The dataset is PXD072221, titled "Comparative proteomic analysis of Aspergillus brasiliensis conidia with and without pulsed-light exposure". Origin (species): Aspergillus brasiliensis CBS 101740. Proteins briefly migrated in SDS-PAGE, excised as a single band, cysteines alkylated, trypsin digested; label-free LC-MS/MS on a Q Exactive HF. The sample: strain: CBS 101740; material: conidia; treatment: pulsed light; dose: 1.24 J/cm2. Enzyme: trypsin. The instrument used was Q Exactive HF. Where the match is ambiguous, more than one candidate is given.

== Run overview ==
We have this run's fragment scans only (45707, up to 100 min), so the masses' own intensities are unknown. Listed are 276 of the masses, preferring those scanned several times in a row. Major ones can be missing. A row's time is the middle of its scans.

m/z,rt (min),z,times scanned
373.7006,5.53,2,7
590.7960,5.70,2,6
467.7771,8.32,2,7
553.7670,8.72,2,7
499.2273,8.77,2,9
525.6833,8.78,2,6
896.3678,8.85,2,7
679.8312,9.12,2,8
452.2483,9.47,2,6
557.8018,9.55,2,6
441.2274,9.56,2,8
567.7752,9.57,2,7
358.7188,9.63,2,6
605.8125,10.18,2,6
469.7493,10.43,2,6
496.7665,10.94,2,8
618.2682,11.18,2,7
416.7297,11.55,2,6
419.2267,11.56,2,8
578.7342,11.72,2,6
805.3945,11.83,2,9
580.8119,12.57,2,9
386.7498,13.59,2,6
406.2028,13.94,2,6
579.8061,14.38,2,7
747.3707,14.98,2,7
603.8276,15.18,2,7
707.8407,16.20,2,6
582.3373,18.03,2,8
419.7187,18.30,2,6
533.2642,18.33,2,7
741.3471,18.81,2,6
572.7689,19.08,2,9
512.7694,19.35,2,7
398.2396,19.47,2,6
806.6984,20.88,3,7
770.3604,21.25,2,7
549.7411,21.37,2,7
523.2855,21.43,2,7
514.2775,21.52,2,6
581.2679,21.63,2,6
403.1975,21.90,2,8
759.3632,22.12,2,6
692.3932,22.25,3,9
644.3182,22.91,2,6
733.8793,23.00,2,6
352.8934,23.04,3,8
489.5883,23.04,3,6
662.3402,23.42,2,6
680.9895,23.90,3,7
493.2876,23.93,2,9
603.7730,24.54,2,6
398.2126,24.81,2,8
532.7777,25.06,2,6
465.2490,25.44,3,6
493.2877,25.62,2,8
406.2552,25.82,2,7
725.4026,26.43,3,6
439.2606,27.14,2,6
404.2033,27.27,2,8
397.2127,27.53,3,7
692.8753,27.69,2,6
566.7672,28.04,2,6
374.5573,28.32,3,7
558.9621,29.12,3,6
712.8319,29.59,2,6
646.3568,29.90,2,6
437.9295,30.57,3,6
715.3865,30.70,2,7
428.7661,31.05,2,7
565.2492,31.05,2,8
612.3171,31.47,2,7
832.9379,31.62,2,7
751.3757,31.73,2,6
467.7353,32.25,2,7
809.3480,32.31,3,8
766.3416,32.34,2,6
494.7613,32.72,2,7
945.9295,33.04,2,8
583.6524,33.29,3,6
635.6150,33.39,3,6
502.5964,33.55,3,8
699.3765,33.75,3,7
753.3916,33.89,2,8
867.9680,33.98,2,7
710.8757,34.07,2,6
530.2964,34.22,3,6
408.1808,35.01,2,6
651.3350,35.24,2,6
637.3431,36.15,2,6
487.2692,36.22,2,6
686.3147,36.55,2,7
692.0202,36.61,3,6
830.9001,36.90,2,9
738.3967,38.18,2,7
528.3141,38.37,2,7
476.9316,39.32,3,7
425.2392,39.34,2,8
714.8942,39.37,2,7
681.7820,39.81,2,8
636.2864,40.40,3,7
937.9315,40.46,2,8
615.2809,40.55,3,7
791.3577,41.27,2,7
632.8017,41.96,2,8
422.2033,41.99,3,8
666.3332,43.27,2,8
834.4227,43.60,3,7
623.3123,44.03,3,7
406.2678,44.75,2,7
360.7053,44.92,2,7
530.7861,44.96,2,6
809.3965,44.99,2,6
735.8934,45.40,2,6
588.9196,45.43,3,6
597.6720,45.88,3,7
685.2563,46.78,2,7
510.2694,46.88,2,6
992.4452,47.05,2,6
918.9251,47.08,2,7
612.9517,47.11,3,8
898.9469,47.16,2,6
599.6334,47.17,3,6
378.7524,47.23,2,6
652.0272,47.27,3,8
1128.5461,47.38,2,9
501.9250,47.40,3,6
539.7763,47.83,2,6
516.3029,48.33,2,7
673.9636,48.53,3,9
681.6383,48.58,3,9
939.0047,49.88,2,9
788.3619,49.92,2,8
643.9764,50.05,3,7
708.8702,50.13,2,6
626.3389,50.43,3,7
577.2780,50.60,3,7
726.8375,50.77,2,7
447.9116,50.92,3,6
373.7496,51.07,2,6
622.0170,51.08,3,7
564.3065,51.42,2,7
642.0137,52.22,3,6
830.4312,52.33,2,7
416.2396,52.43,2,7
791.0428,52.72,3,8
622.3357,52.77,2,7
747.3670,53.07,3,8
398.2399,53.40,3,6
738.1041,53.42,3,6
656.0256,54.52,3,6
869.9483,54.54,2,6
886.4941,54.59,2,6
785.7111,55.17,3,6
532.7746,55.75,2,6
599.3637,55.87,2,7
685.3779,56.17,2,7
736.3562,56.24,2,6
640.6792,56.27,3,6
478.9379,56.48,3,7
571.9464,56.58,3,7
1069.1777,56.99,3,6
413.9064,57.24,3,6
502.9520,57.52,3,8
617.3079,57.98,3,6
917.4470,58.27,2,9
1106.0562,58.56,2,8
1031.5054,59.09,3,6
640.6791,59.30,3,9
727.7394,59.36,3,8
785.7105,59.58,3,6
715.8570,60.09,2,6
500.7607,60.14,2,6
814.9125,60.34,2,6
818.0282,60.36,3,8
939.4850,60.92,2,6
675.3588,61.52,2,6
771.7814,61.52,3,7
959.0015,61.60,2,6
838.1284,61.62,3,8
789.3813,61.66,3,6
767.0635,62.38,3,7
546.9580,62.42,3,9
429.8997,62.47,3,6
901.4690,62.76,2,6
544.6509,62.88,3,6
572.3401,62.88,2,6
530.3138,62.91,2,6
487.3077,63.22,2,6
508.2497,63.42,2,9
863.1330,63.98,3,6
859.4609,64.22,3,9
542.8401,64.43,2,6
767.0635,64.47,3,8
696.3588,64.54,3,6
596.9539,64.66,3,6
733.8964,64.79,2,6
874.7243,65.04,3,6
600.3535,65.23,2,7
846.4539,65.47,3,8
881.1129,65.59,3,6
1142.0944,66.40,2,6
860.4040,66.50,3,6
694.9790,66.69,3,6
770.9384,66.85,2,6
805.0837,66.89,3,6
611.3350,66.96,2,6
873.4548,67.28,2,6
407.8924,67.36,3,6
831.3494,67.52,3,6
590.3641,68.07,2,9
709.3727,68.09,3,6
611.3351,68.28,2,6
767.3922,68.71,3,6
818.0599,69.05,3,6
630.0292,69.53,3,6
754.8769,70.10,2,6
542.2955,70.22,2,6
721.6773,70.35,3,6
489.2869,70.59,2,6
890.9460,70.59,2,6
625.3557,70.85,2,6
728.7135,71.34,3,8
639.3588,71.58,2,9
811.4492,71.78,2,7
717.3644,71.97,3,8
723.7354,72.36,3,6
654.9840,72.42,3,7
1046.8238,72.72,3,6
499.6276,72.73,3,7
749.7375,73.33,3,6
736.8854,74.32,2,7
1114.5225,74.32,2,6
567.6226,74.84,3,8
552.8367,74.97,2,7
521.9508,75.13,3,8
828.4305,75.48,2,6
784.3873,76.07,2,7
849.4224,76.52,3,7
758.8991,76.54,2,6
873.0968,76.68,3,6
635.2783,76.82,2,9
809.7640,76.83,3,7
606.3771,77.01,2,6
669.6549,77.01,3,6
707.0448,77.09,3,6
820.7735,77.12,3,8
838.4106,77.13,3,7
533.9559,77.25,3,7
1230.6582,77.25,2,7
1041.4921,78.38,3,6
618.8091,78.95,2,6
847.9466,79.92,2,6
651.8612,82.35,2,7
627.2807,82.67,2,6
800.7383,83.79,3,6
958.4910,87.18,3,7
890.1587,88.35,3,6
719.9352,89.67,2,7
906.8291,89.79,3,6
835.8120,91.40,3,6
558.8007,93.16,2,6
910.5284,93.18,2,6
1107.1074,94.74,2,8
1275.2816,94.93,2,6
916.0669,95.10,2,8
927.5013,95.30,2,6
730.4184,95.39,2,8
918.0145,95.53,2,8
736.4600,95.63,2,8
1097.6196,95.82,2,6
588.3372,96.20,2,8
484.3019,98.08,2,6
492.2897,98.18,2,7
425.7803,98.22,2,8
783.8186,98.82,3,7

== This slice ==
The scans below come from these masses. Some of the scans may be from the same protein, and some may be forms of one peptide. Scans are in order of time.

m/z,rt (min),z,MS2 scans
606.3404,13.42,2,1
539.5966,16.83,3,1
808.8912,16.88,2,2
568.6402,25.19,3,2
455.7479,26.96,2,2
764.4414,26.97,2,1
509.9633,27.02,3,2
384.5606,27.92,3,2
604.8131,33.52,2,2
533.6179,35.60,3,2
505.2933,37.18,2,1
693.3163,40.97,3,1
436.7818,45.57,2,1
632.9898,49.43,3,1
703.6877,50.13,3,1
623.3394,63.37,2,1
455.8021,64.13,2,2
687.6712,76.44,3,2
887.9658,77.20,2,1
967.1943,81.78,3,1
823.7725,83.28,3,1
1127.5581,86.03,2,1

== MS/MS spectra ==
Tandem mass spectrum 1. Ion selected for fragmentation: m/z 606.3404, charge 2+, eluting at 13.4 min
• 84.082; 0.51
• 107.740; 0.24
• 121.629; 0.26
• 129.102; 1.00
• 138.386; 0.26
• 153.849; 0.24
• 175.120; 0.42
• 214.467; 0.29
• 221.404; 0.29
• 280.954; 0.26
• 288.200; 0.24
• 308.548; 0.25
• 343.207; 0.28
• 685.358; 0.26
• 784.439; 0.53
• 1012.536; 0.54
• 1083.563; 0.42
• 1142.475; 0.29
Proposed sequence: KAEVVNEVPAR
Match confidence: almost certain
Peak annotations:
  175.120 y1
  343.207 y3
  685.358 y6
  784.439 y7
  1012.536 y9
  1083.563 y10
  84.082 Imm-K-NH3

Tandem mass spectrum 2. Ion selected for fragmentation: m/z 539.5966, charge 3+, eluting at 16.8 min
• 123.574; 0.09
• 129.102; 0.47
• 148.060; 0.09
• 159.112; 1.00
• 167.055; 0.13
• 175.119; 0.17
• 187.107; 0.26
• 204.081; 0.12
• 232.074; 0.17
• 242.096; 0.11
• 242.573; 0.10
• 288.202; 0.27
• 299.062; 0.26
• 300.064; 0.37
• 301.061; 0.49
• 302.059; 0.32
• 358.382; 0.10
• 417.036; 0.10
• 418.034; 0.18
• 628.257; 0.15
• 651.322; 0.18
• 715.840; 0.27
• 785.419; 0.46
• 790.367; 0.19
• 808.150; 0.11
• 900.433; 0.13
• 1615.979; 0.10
Proposed sequence: SVESGEKDPIRSPSE
Match confidence: highly likely
Peak annotations:
  148.060 y1
  785.419 y7
  900.433 y8
  651.322 y12 2+
  715.840 y13 2+
  187.107 b2
  159.112 a2

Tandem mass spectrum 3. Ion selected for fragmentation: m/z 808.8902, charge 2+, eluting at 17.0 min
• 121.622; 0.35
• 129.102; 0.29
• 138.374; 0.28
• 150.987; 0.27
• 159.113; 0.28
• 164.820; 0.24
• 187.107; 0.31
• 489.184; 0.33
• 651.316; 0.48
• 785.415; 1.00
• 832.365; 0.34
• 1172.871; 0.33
The same neutral mass as scan 2, at another charge and at about the same time. The peaks in common include scan 2's b2, y7 and y12 2+.
Proposed sequence: SVESGEKDPIRSPSE
Match confidence: about even
Peak annotations:
  785.415 y7
  651.316 y12 2+
  187.107 b2
  832.365 b8
  159.113 a2

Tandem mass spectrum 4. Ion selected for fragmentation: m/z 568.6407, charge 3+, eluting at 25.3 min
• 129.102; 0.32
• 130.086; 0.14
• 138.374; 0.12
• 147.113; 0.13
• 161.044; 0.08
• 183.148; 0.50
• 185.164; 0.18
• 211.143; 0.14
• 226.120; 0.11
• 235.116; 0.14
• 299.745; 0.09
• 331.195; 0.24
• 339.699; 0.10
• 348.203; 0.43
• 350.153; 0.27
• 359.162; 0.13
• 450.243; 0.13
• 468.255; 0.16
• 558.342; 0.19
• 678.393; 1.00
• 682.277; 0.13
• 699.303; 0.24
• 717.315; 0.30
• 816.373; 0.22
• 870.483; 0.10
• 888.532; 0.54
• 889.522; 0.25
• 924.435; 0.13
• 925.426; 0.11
Proposed sequence: DKSNGQSVPIPLHPSK
Match confidence: highly likely
Peak annotations:
  147.113 y1
  331.195 y3
  468.255 y4
  678.393 y6
  339.699 y6 2+
  888.532 y8
  717.315 b7
  359.162 b7 2+
  816.373 b8
  129.102 y1-H2O
  130.086 y1-NH3
  450.243 y4-H2O
  226.120 b2-H2O
  699.303 b7-H2O
  350.153 b7-H2O 2+
  183.148 internal PI-CO
  211.143 internal PI
  235.116 internal HP
  348.203 internal PLH
  558.342 internal PIPLH

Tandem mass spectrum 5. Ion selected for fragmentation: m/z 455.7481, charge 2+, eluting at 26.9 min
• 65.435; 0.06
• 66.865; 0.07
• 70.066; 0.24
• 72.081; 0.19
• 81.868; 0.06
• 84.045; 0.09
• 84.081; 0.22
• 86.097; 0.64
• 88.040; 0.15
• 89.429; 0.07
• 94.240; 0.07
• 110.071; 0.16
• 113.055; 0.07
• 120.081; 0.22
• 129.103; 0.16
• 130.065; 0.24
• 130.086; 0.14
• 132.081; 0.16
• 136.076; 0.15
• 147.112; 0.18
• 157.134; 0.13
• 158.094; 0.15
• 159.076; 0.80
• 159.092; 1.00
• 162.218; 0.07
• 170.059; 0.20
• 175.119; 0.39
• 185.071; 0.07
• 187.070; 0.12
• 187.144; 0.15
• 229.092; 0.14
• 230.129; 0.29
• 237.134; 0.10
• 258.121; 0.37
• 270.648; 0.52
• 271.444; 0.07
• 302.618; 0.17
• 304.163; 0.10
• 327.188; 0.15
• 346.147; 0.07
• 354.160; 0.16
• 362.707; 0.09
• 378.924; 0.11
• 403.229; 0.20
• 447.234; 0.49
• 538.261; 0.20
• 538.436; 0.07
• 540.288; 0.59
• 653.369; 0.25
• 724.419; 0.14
Proposed sequence: WAIHVER
Match confidence: almost certain
Peak annotations:
  175.119 y1
  304.163 y2
  403.229 y3
  540.288 y4
  270.648 y4 2+
  653.369 y5
  327.188 y5 2+
  724.419 y6
  362.707 y6 2+
  258.121 b2
  158.094 y1-NH3
  230.129 a2
  447.234 prec-NH3 2+
  237.134 internal HV
  72.081 Imm-V
  84.045 Imm-E-H2O
  86.097 Imm-L/I
  110.071 Imm-H
  159.092 Imm-W

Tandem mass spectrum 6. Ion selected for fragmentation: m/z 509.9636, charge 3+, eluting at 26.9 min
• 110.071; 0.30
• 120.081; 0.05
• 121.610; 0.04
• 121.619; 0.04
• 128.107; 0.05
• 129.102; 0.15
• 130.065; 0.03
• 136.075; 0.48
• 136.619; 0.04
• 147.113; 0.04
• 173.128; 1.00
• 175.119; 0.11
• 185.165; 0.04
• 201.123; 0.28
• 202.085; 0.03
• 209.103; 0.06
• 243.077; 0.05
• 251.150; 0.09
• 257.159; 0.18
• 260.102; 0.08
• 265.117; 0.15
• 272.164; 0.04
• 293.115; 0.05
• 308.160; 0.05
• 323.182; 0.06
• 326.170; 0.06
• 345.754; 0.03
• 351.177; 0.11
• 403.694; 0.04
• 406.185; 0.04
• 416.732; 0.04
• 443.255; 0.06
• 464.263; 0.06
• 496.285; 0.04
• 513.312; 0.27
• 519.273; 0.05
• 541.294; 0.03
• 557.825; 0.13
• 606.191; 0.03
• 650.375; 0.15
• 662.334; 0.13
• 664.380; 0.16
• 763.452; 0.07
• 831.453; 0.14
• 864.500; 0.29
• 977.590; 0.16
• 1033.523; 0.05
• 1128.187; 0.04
Proposed sequence: TVAAAHLTIHPGAIR
Match confidence: almost certain
Peak annotations:
  175.119 y1
  513.312 y5
  257.159 y5 2+
  650.375 y6
  763.452 y7
  864.500 y8
  977.590 y9
  557.825 y10 2+
  443.255 y13 3+
  201.123 b2
  272.164 b3
  664.380 b7
  496.285 y5-NH3
  173.128 a2
  209.103 internal AH
  251.150 internal HL
  351.177 internal AAAH
  110.071 Imm-H

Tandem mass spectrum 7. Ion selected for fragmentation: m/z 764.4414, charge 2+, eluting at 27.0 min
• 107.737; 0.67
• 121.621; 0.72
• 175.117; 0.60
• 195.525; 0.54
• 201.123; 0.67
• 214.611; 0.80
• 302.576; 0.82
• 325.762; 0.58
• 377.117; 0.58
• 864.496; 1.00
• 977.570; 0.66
The same neutral mass as scan 6, at another charge and at about the same time. The peaks in common include scan 6's b2, y1, y8 and y9.
Proposed sequence: TVAAAHLTIHPGAIR
Match confidence: highly likely
Peak annotations:
  175.117 y1
  864.496 y8
  977.570 y9
  201.123 b2

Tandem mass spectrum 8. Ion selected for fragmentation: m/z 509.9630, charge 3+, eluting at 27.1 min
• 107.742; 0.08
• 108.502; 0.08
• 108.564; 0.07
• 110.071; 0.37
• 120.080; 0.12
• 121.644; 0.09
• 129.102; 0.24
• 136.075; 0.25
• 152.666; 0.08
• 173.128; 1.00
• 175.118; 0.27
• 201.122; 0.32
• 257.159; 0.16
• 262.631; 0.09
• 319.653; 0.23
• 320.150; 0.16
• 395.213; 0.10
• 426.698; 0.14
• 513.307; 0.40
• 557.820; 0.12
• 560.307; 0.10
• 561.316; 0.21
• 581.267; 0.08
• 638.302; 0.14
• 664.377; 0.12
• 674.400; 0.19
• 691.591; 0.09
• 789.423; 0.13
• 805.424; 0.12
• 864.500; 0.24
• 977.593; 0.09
The same neutral mass as scan 7, at another charge and at about the same time. Shared peaks include that scan's b2, y1 and y8.
Proposed sequence: TVAAAHLTIHPGAIR
Match confidence: highly likely
Peak annotations:
  175.118 y1
  513.307 y5
  257.159 y5 2+
  864.500 y8
  977.593 y9
  557.820 y10 2+
  201.122 b2
  664.377 b7
  173.128 a2
  110.071 Imm-H
Further peaks fit a co-eluting peptide: TRHENVDLC[Carbamidomethyl]IIR (3+, m/z 509.27): b3 395.213, y4 561.316, y5 674.400, y6 789.423

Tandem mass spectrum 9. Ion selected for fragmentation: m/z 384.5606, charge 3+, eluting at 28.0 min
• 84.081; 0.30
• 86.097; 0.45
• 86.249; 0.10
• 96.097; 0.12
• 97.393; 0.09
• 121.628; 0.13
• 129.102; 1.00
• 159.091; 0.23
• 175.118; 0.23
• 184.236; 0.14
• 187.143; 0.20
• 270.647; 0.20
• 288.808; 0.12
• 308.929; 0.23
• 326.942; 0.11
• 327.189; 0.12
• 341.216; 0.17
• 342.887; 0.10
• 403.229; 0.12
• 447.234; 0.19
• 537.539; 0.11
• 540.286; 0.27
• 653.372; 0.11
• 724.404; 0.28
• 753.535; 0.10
Relative to scan 5, this peptide measures about 241.18 Da heavier. The peaks in common include that scan's y1, y3, y4, y4 2+, y5, y5 2+ and y6.
Proposed sequence: LKWAIHVER
Match confidence: almost certain
Peak annotations:
  175.118 y1
  403.229 y3
  540.286 y4
  270.647 y4 2+
  653.372 y5
  327.189 y5 2+
  724.404 y6
  447.234 y7-NH3 2+
  84.081 Imm-K-NH3
  86.097 Imm-L/I
  159.091 Imm-W

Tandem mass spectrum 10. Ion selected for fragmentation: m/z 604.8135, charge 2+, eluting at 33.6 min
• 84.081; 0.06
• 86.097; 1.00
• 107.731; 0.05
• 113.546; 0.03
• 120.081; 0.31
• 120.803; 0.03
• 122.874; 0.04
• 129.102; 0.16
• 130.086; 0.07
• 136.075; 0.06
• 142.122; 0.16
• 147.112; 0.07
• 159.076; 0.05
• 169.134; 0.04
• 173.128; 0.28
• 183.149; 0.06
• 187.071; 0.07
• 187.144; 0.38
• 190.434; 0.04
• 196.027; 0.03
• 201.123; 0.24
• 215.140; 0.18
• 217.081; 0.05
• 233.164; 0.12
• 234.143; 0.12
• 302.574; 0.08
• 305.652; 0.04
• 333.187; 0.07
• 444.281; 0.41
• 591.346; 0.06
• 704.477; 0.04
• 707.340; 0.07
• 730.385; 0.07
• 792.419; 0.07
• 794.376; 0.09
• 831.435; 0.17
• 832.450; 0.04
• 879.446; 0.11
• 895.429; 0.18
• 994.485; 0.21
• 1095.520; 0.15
Proposed sequence: ITDSSNFPISK
Match confidence: almost certain
Peak annotations:
  147.112 y1
  234.143 y2
  444.281 y4
  591.346 y5
  792.419 y7
  879.446 y8
  994.485 y9
  1095.520 y10
  215.140 b2
  129.102 y1-H2O
  130.086 y1-NH3
  187.144 a2
  173.128 internal IS-CO
  201.123 internal IS
  217.081 internal TD
  84.081 Imm-K-NH3
  86.097 Imm-L/I
  120.081 Imm-F

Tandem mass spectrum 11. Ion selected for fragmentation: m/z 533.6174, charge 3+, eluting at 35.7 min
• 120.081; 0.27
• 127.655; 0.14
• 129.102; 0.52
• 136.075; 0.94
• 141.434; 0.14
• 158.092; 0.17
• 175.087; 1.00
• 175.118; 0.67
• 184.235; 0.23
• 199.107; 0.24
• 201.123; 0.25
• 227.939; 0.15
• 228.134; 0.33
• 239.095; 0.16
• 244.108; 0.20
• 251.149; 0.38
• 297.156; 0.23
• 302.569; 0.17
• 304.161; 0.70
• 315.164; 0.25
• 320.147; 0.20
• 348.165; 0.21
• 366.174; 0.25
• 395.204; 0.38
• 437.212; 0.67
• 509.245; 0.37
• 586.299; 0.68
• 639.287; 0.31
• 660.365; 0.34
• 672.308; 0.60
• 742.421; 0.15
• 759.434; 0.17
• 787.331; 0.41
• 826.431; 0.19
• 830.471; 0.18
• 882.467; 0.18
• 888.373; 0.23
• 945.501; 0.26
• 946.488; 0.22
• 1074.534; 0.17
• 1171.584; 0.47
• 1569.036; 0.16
Proposed sequence: INSLPEDAVIKDER
Match confidence: almost certain
Peak annotations:
  175.118 y1
  304.161 y2
  660.365 y5
  759.434 y6
  830.471 y7
  945.501 y8
  1074.534 y9
  1171.584 y10
  586.299 y10 2+
  228.134 b2
  315.164 b3
  158.092 y1-NH3
  297.156 b3-H2O

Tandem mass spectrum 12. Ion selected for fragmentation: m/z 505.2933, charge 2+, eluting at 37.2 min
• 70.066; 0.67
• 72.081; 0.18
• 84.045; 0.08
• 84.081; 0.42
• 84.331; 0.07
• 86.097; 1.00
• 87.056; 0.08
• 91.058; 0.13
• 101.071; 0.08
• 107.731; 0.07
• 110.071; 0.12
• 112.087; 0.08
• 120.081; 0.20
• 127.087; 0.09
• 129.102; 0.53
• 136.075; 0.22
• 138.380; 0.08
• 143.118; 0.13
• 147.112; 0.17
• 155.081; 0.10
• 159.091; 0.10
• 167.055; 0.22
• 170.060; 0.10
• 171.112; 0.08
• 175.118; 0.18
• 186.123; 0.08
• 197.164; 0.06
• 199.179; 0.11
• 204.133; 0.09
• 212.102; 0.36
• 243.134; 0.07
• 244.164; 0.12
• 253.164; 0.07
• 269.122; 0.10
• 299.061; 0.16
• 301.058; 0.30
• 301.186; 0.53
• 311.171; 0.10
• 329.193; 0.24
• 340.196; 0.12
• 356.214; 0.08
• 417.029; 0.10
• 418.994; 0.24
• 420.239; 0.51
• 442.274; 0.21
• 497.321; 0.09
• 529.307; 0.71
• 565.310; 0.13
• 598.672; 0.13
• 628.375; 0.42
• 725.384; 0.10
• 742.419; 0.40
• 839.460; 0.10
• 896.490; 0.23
Proposed sequence: LGPNVSIGPR
Match confidence: almost certain
Peak annotations:
  175.118 y1
  329.193 y3
  442.274 y4
  529.307 y5
  628.375 y6
  742.419 y7
  420.239 y8 2+
  896.490 y9
  171.112 b2
  725.384 y7-NH3
  143.118 a2
  127.087 internal GP-CO
  155.081 internal GP
  212.102 internal PN
  269.122 internal GPN
  311.171 internal PNV
  70.066 Imm-P
  72.081 Imm-V
  86.097 Imm-L/I
  87.056 Imm-N
  112.087 Imm-R-NH3

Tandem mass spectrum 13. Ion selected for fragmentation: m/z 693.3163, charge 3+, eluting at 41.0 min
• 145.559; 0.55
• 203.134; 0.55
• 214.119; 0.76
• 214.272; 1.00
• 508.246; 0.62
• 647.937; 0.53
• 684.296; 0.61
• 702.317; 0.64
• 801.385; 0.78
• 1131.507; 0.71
Proposed sequence: VNNDAATNFGC[Carbamidomethyl]IVSDSHTR
Match confidence: about even
Peak annotations:
  702.317 y6
  801.385 y7
  1131.507 y10
  214.119 b2
  684.296 y6-H2O

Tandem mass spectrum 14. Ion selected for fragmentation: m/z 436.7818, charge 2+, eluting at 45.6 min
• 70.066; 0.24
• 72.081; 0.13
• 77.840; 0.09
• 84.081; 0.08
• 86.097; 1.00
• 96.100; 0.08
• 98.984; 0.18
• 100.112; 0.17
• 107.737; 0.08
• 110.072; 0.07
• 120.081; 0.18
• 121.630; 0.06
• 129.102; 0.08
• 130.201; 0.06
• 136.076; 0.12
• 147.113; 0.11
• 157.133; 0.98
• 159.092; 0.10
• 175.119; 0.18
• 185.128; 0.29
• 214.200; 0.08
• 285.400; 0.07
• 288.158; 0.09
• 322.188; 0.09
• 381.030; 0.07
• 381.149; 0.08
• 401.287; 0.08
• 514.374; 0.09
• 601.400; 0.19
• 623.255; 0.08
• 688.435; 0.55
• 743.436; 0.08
Proposed sequence: AISSLIIR
Match confidence: almost certain
Peak annotations:
  175.119 y1
  401.287 y3
  514.374 y4
  601.400 y5
  688.435 y6
  185.128 b2
  157.133 a2
  288.158 internal ISS
  86.097 Imm-L/I

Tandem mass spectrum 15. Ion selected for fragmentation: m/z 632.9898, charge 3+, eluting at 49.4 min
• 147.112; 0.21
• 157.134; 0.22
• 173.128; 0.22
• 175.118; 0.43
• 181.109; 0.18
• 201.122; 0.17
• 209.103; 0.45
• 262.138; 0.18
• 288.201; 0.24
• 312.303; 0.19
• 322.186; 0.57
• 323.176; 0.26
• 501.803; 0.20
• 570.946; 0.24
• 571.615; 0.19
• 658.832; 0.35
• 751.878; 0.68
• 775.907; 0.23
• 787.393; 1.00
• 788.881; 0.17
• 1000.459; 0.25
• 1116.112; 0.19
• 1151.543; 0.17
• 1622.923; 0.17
Proposed sequence: not identified

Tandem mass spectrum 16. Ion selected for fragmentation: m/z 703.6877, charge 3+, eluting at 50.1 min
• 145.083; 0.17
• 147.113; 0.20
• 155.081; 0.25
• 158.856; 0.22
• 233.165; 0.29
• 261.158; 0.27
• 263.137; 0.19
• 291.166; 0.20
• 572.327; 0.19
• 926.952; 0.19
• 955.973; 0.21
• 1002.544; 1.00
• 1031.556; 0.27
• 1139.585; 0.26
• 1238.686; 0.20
Proposed sequence: AGAGDDEAAIVHPTVVDSLSGK
Match confidence: highly likely
Peak annotations:
  147.113 y1
  291.166 y3
  1002.544 y10
  1139.585 y11
  1238.686 y12
  926.952 y18 2+

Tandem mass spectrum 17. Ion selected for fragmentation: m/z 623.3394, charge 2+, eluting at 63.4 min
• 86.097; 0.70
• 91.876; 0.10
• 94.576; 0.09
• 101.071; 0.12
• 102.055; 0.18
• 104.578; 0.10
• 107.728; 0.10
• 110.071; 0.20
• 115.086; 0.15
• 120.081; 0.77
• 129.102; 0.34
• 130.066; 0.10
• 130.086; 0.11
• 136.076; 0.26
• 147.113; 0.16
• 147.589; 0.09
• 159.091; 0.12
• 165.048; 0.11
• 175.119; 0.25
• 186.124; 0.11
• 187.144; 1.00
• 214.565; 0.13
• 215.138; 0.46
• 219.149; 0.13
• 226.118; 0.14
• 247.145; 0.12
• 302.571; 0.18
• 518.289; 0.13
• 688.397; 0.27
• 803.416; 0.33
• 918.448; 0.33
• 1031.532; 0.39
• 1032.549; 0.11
Proposed sequence: TLLDDGLTLER
Match confidence: almost certain
Peak annotations:
  175.119 y1
  518.289 y4
  688.397 y6
  803.416 y7
  918.448 y8
  1031.532 y9
  215.138 b2
  187.144 a2
  86.097 Imm-L/I
  102.055 Imm-E

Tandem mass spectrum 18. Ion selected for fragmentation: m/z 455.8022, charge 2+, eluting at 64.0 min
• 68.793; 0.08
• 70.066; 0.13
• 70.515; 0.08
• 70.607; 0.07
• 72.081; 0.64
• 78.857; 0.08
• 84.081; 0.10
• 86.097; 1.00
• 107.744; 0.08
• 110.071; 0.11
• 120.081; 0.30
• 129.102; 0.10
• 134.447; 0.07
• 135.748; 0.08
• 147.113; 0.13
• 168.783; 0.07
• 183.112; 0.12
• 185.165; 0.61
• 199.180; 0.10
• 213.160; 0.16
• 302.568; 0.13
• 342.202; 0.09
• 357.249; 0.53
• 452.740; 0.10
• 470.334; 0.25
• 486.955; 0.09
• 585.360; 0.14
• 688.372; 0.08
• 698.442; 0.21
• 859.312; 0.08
Proposed sequence: LVIEPLVK
Match confidence: about even
Peak annotations:
  147.113 y1
  585.360 y5
  698.442 y6
  213.160 b2
  129.102 y1-H2O
  185.165 a2
  342.202 internal VIE
  70.066 Imm-P
  72.081 Imm-V
  84.081 Imm-K-NH3
  86.097 Imm-L/I

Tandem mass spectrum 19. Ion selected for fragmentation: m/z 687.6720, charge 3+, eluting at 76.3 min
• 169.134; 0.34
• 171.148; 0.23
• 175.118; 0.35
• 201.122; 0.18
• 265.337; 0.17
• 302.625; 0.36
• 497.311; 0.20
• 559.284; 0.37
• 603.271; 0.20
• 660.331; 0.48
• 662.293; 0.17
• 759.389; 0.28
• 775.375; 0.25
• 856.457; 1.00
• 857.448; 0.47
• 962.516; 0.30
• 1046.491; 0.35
Proposed sequence: no confident match

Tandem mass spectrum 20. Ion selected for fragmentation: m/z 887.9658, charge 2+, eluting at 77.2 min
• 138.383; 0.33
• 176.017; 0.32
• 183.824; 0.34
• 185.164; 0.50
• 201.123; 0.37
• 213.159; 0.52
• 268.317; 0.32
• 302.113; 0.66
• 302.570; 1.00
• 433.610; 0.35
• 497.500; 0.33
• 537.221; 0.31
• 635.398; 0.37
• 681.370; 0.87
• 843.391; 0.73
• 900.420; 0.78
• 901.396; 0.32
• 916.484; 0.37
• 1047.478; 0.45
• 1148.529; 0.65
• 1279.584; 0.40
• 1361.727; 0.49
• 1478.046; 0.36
Proposed sequence: VILGLMTFGPNEAEGAR
Match confidence: highly likely
Peak annotations:
  843.391 y8
  900.420 y9
  1047.478 y10
  1148.529 y11
  1279.584 y12
  213.159 b2
  185.164 a2

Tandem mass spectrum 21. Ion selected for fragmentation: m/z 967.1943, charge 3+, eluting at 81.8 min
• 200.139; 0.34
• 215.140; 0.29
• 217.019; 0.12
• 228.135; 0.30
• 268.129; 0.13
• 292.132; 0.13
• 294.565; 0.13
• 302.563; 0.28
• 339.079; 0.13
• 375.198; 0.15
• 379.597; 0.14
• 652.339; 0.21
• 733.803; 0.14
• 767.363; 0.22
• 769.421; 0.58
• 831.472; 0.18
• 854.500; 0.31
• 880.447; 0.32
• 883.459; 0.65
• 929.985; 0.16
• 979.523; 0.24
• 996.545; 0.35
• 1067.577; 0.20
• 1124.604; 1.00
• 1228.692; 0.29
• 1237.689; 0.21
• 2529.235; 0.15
Proposed sequence: NIFPEKTTILAPSTFIGAINPSELAPR at M+2
Match confidence: highly likely
Peak annotations:
  769.421 y7
  883.459 y8
  996.545 y9
  1067.577 y10
  1124.604 y11
  1237.689 y12
  228.135 b2
  375.198 b3
  1228.692 b11
  979.523 y9-NH3
  200.139 a2
  215.140 internal TI

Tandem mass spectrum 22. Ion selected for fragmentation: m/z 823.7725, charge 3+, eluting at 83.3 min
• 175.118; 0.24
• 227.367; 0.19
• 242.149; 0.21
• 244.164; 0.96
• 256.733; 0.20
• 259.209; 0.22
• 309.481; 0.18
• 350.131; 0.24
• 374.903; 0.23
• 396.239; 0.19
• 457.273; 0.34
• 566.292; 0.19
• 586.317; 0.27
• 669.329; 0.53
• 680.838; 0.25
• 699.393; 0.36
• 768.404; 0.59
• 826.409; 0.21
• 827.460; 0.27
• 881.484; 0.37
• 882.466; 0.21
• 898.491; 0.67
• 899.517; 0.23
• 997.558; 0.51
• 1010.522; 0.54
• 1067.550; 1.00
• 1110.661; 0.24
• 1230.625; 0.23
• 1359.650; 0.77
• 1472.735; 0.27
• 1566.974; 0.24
Proposed sequence: HVVFGEVLEGYEIVAQIENVPK
Match confidence: almost certain
Peak annotations:
  244.164 y2
  457.273 y4
  586.317 y5
  699.393 y6
  827.460 y7
  898.491 y8
  997.558 y9
  1110.661 y10
  669.329 b6
  768.404 b7
  881.484 b8
  1010.522 b9
  1067.550 b10
  1230.625 b11
  1359.650 b12
  1472.735 b13
  242.149 internal QI
  350.131 internal EGY

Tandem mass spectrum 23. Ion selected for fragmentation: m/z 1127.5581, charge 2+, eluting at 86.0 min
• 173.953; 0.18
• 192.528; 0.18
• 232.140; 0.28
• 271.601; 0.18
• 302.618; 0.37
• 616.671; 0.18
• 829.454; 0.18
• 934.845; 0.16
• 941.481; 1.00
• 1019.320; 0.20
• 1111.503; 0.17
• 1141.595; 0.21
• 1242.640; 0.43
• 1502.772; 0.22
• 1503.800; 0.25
Proposed sequence: DTNGSQFFITTVPTPWLDGR at M+2
Match confidence: highly likely
Peak annotations:
  232.140 y2
  941.481 y8
  1141.595 y10
  1242.640 y11
  1111.503 b10

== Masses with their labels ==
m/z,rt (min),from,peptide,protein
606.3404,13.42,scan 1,KAEVVNEVPAR,RCC1-like domain-containing protein (A0A1L9UYM6)
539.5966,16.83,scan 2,SVESGEKDPIRSPSE,Cupin type-1 domain-containing protein (A0A1L9U9W3)
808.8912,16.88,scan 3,SVESGEKDPIRSPSE (uncertain),"Cupin type-1 domain-containing protein (A0A1L9U9W3), if the peptide is right"
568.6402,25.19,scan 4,DKSNGQSVPIPLHPSK,Uncharacterized protein (A0A1L9V2Y9)
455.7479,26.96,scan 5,WAIHVER,Uncharacterized protein (A0A1L9V2Y9)
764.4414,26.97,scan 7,TVAAAHLTIHPGAIR,Cupin type-1 domain-containing protein (A0A1L9U9W3)
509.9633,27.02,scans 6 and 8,TVAAAHLTIHPGAIR,Cupin type-1 domain-containing protein (A0A1L9U9W3)
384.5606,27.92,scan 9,LKWAIHVER,Uncharacterized protein (A0A1L9V2Y9)
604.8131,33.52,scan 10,ITDSSNFPISK,Cupin type-1 domain-containing protein (A0A1L9U9W3)
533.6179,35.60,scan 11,INSLPEDAVIKDER,RCC1-like domain-containing protein (A0A1L9UYM6)
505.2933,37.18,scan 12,LGPNVSIGPR,Mannose-1-phosphate guanyltransferase (A0A1L9V148)
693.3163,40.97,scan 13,VNNDAATNFGC[Carbamidomethyl]IVSDSHTR (uncertain),"Mannose-1-phosphate guanyltransferase (A0A1L9V148), if the peptide is right"
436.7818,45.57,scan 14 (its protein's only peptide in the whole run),AISSLIIR,MICOS complex subunit MIC10 (A0A1L9UPC0) (rests on one peptide)
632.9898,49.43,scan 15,unlabelled,-
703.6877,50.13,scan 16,AGAGDDEAAIVHPTVVDSLSGK,RCC1-like domain-containing protein (A0A1L9UYM6)
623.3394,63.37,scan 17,TLLDDGLTLER,glutamate-5-semialdehyde dehydrogenase (A0A1L9U755)
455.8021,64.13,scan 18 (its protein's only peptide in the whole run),LVIEPLVK (uncertain),"ADP-ribosylation factor GTPase-activating protein (A0A1L9U4P5), if the peptide is right (rests on one peptide)"
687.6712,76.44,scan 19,unlabelled,-
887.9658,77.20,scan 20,VILGLMTFGPNEAEGAR,NADP-dependent oxidoreductase domain-containing protein (A0A1L9UPB6)
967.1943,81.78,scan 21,NIFPEKTTILAPSTFIGAINPSELAPR at M+2,Uncharacterized protein (A0A1L9ULY6)
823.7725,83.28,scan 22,HVVFGEVLEGYEIVAQIENVPK,Peptidyl-prolyl cis-trans isomerase (A0A1L9UI09)
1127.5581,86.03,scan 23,DTNGSQFFITTVPTPWLDGR at M+2,Peptidyl-prolyl cis-trans isomerase (A0A1L9UI09)

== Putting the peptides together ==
- Scans 1, 11 and 16: 3 peptides of RCC1-like domain-containing protein (ASPBRDRAFT_112243, A0A1L9UYM6). These scans cover residues 107-117, 408-429 and 465-478 of its 566 residues.
- Scans 2, 6, 7, 8 and 10: 3 peptides of Cupin type-1 domain-containing protein (ASPBRDRAFT_132814, A0A1L9U9W3). These scans cover residues 312-337 and 443-457 of its 457 residues. Scan 3 may belong here too.
- Scans 4, 5 and 9: 3 peptides of Uncharacterized protein (ASPBRDRAFT_37390, A0A1L9V2Y9). These scans cover residues 20-28 and 32-47 of its 78 residues.
- Scans 22 and 23: 2 peptides of Peptidyl-prolyl cis-trans isomerase (ASPBRDRAFT_44225, A0A1L9UI09). These scans cover residues 137-178 of its 212 residues.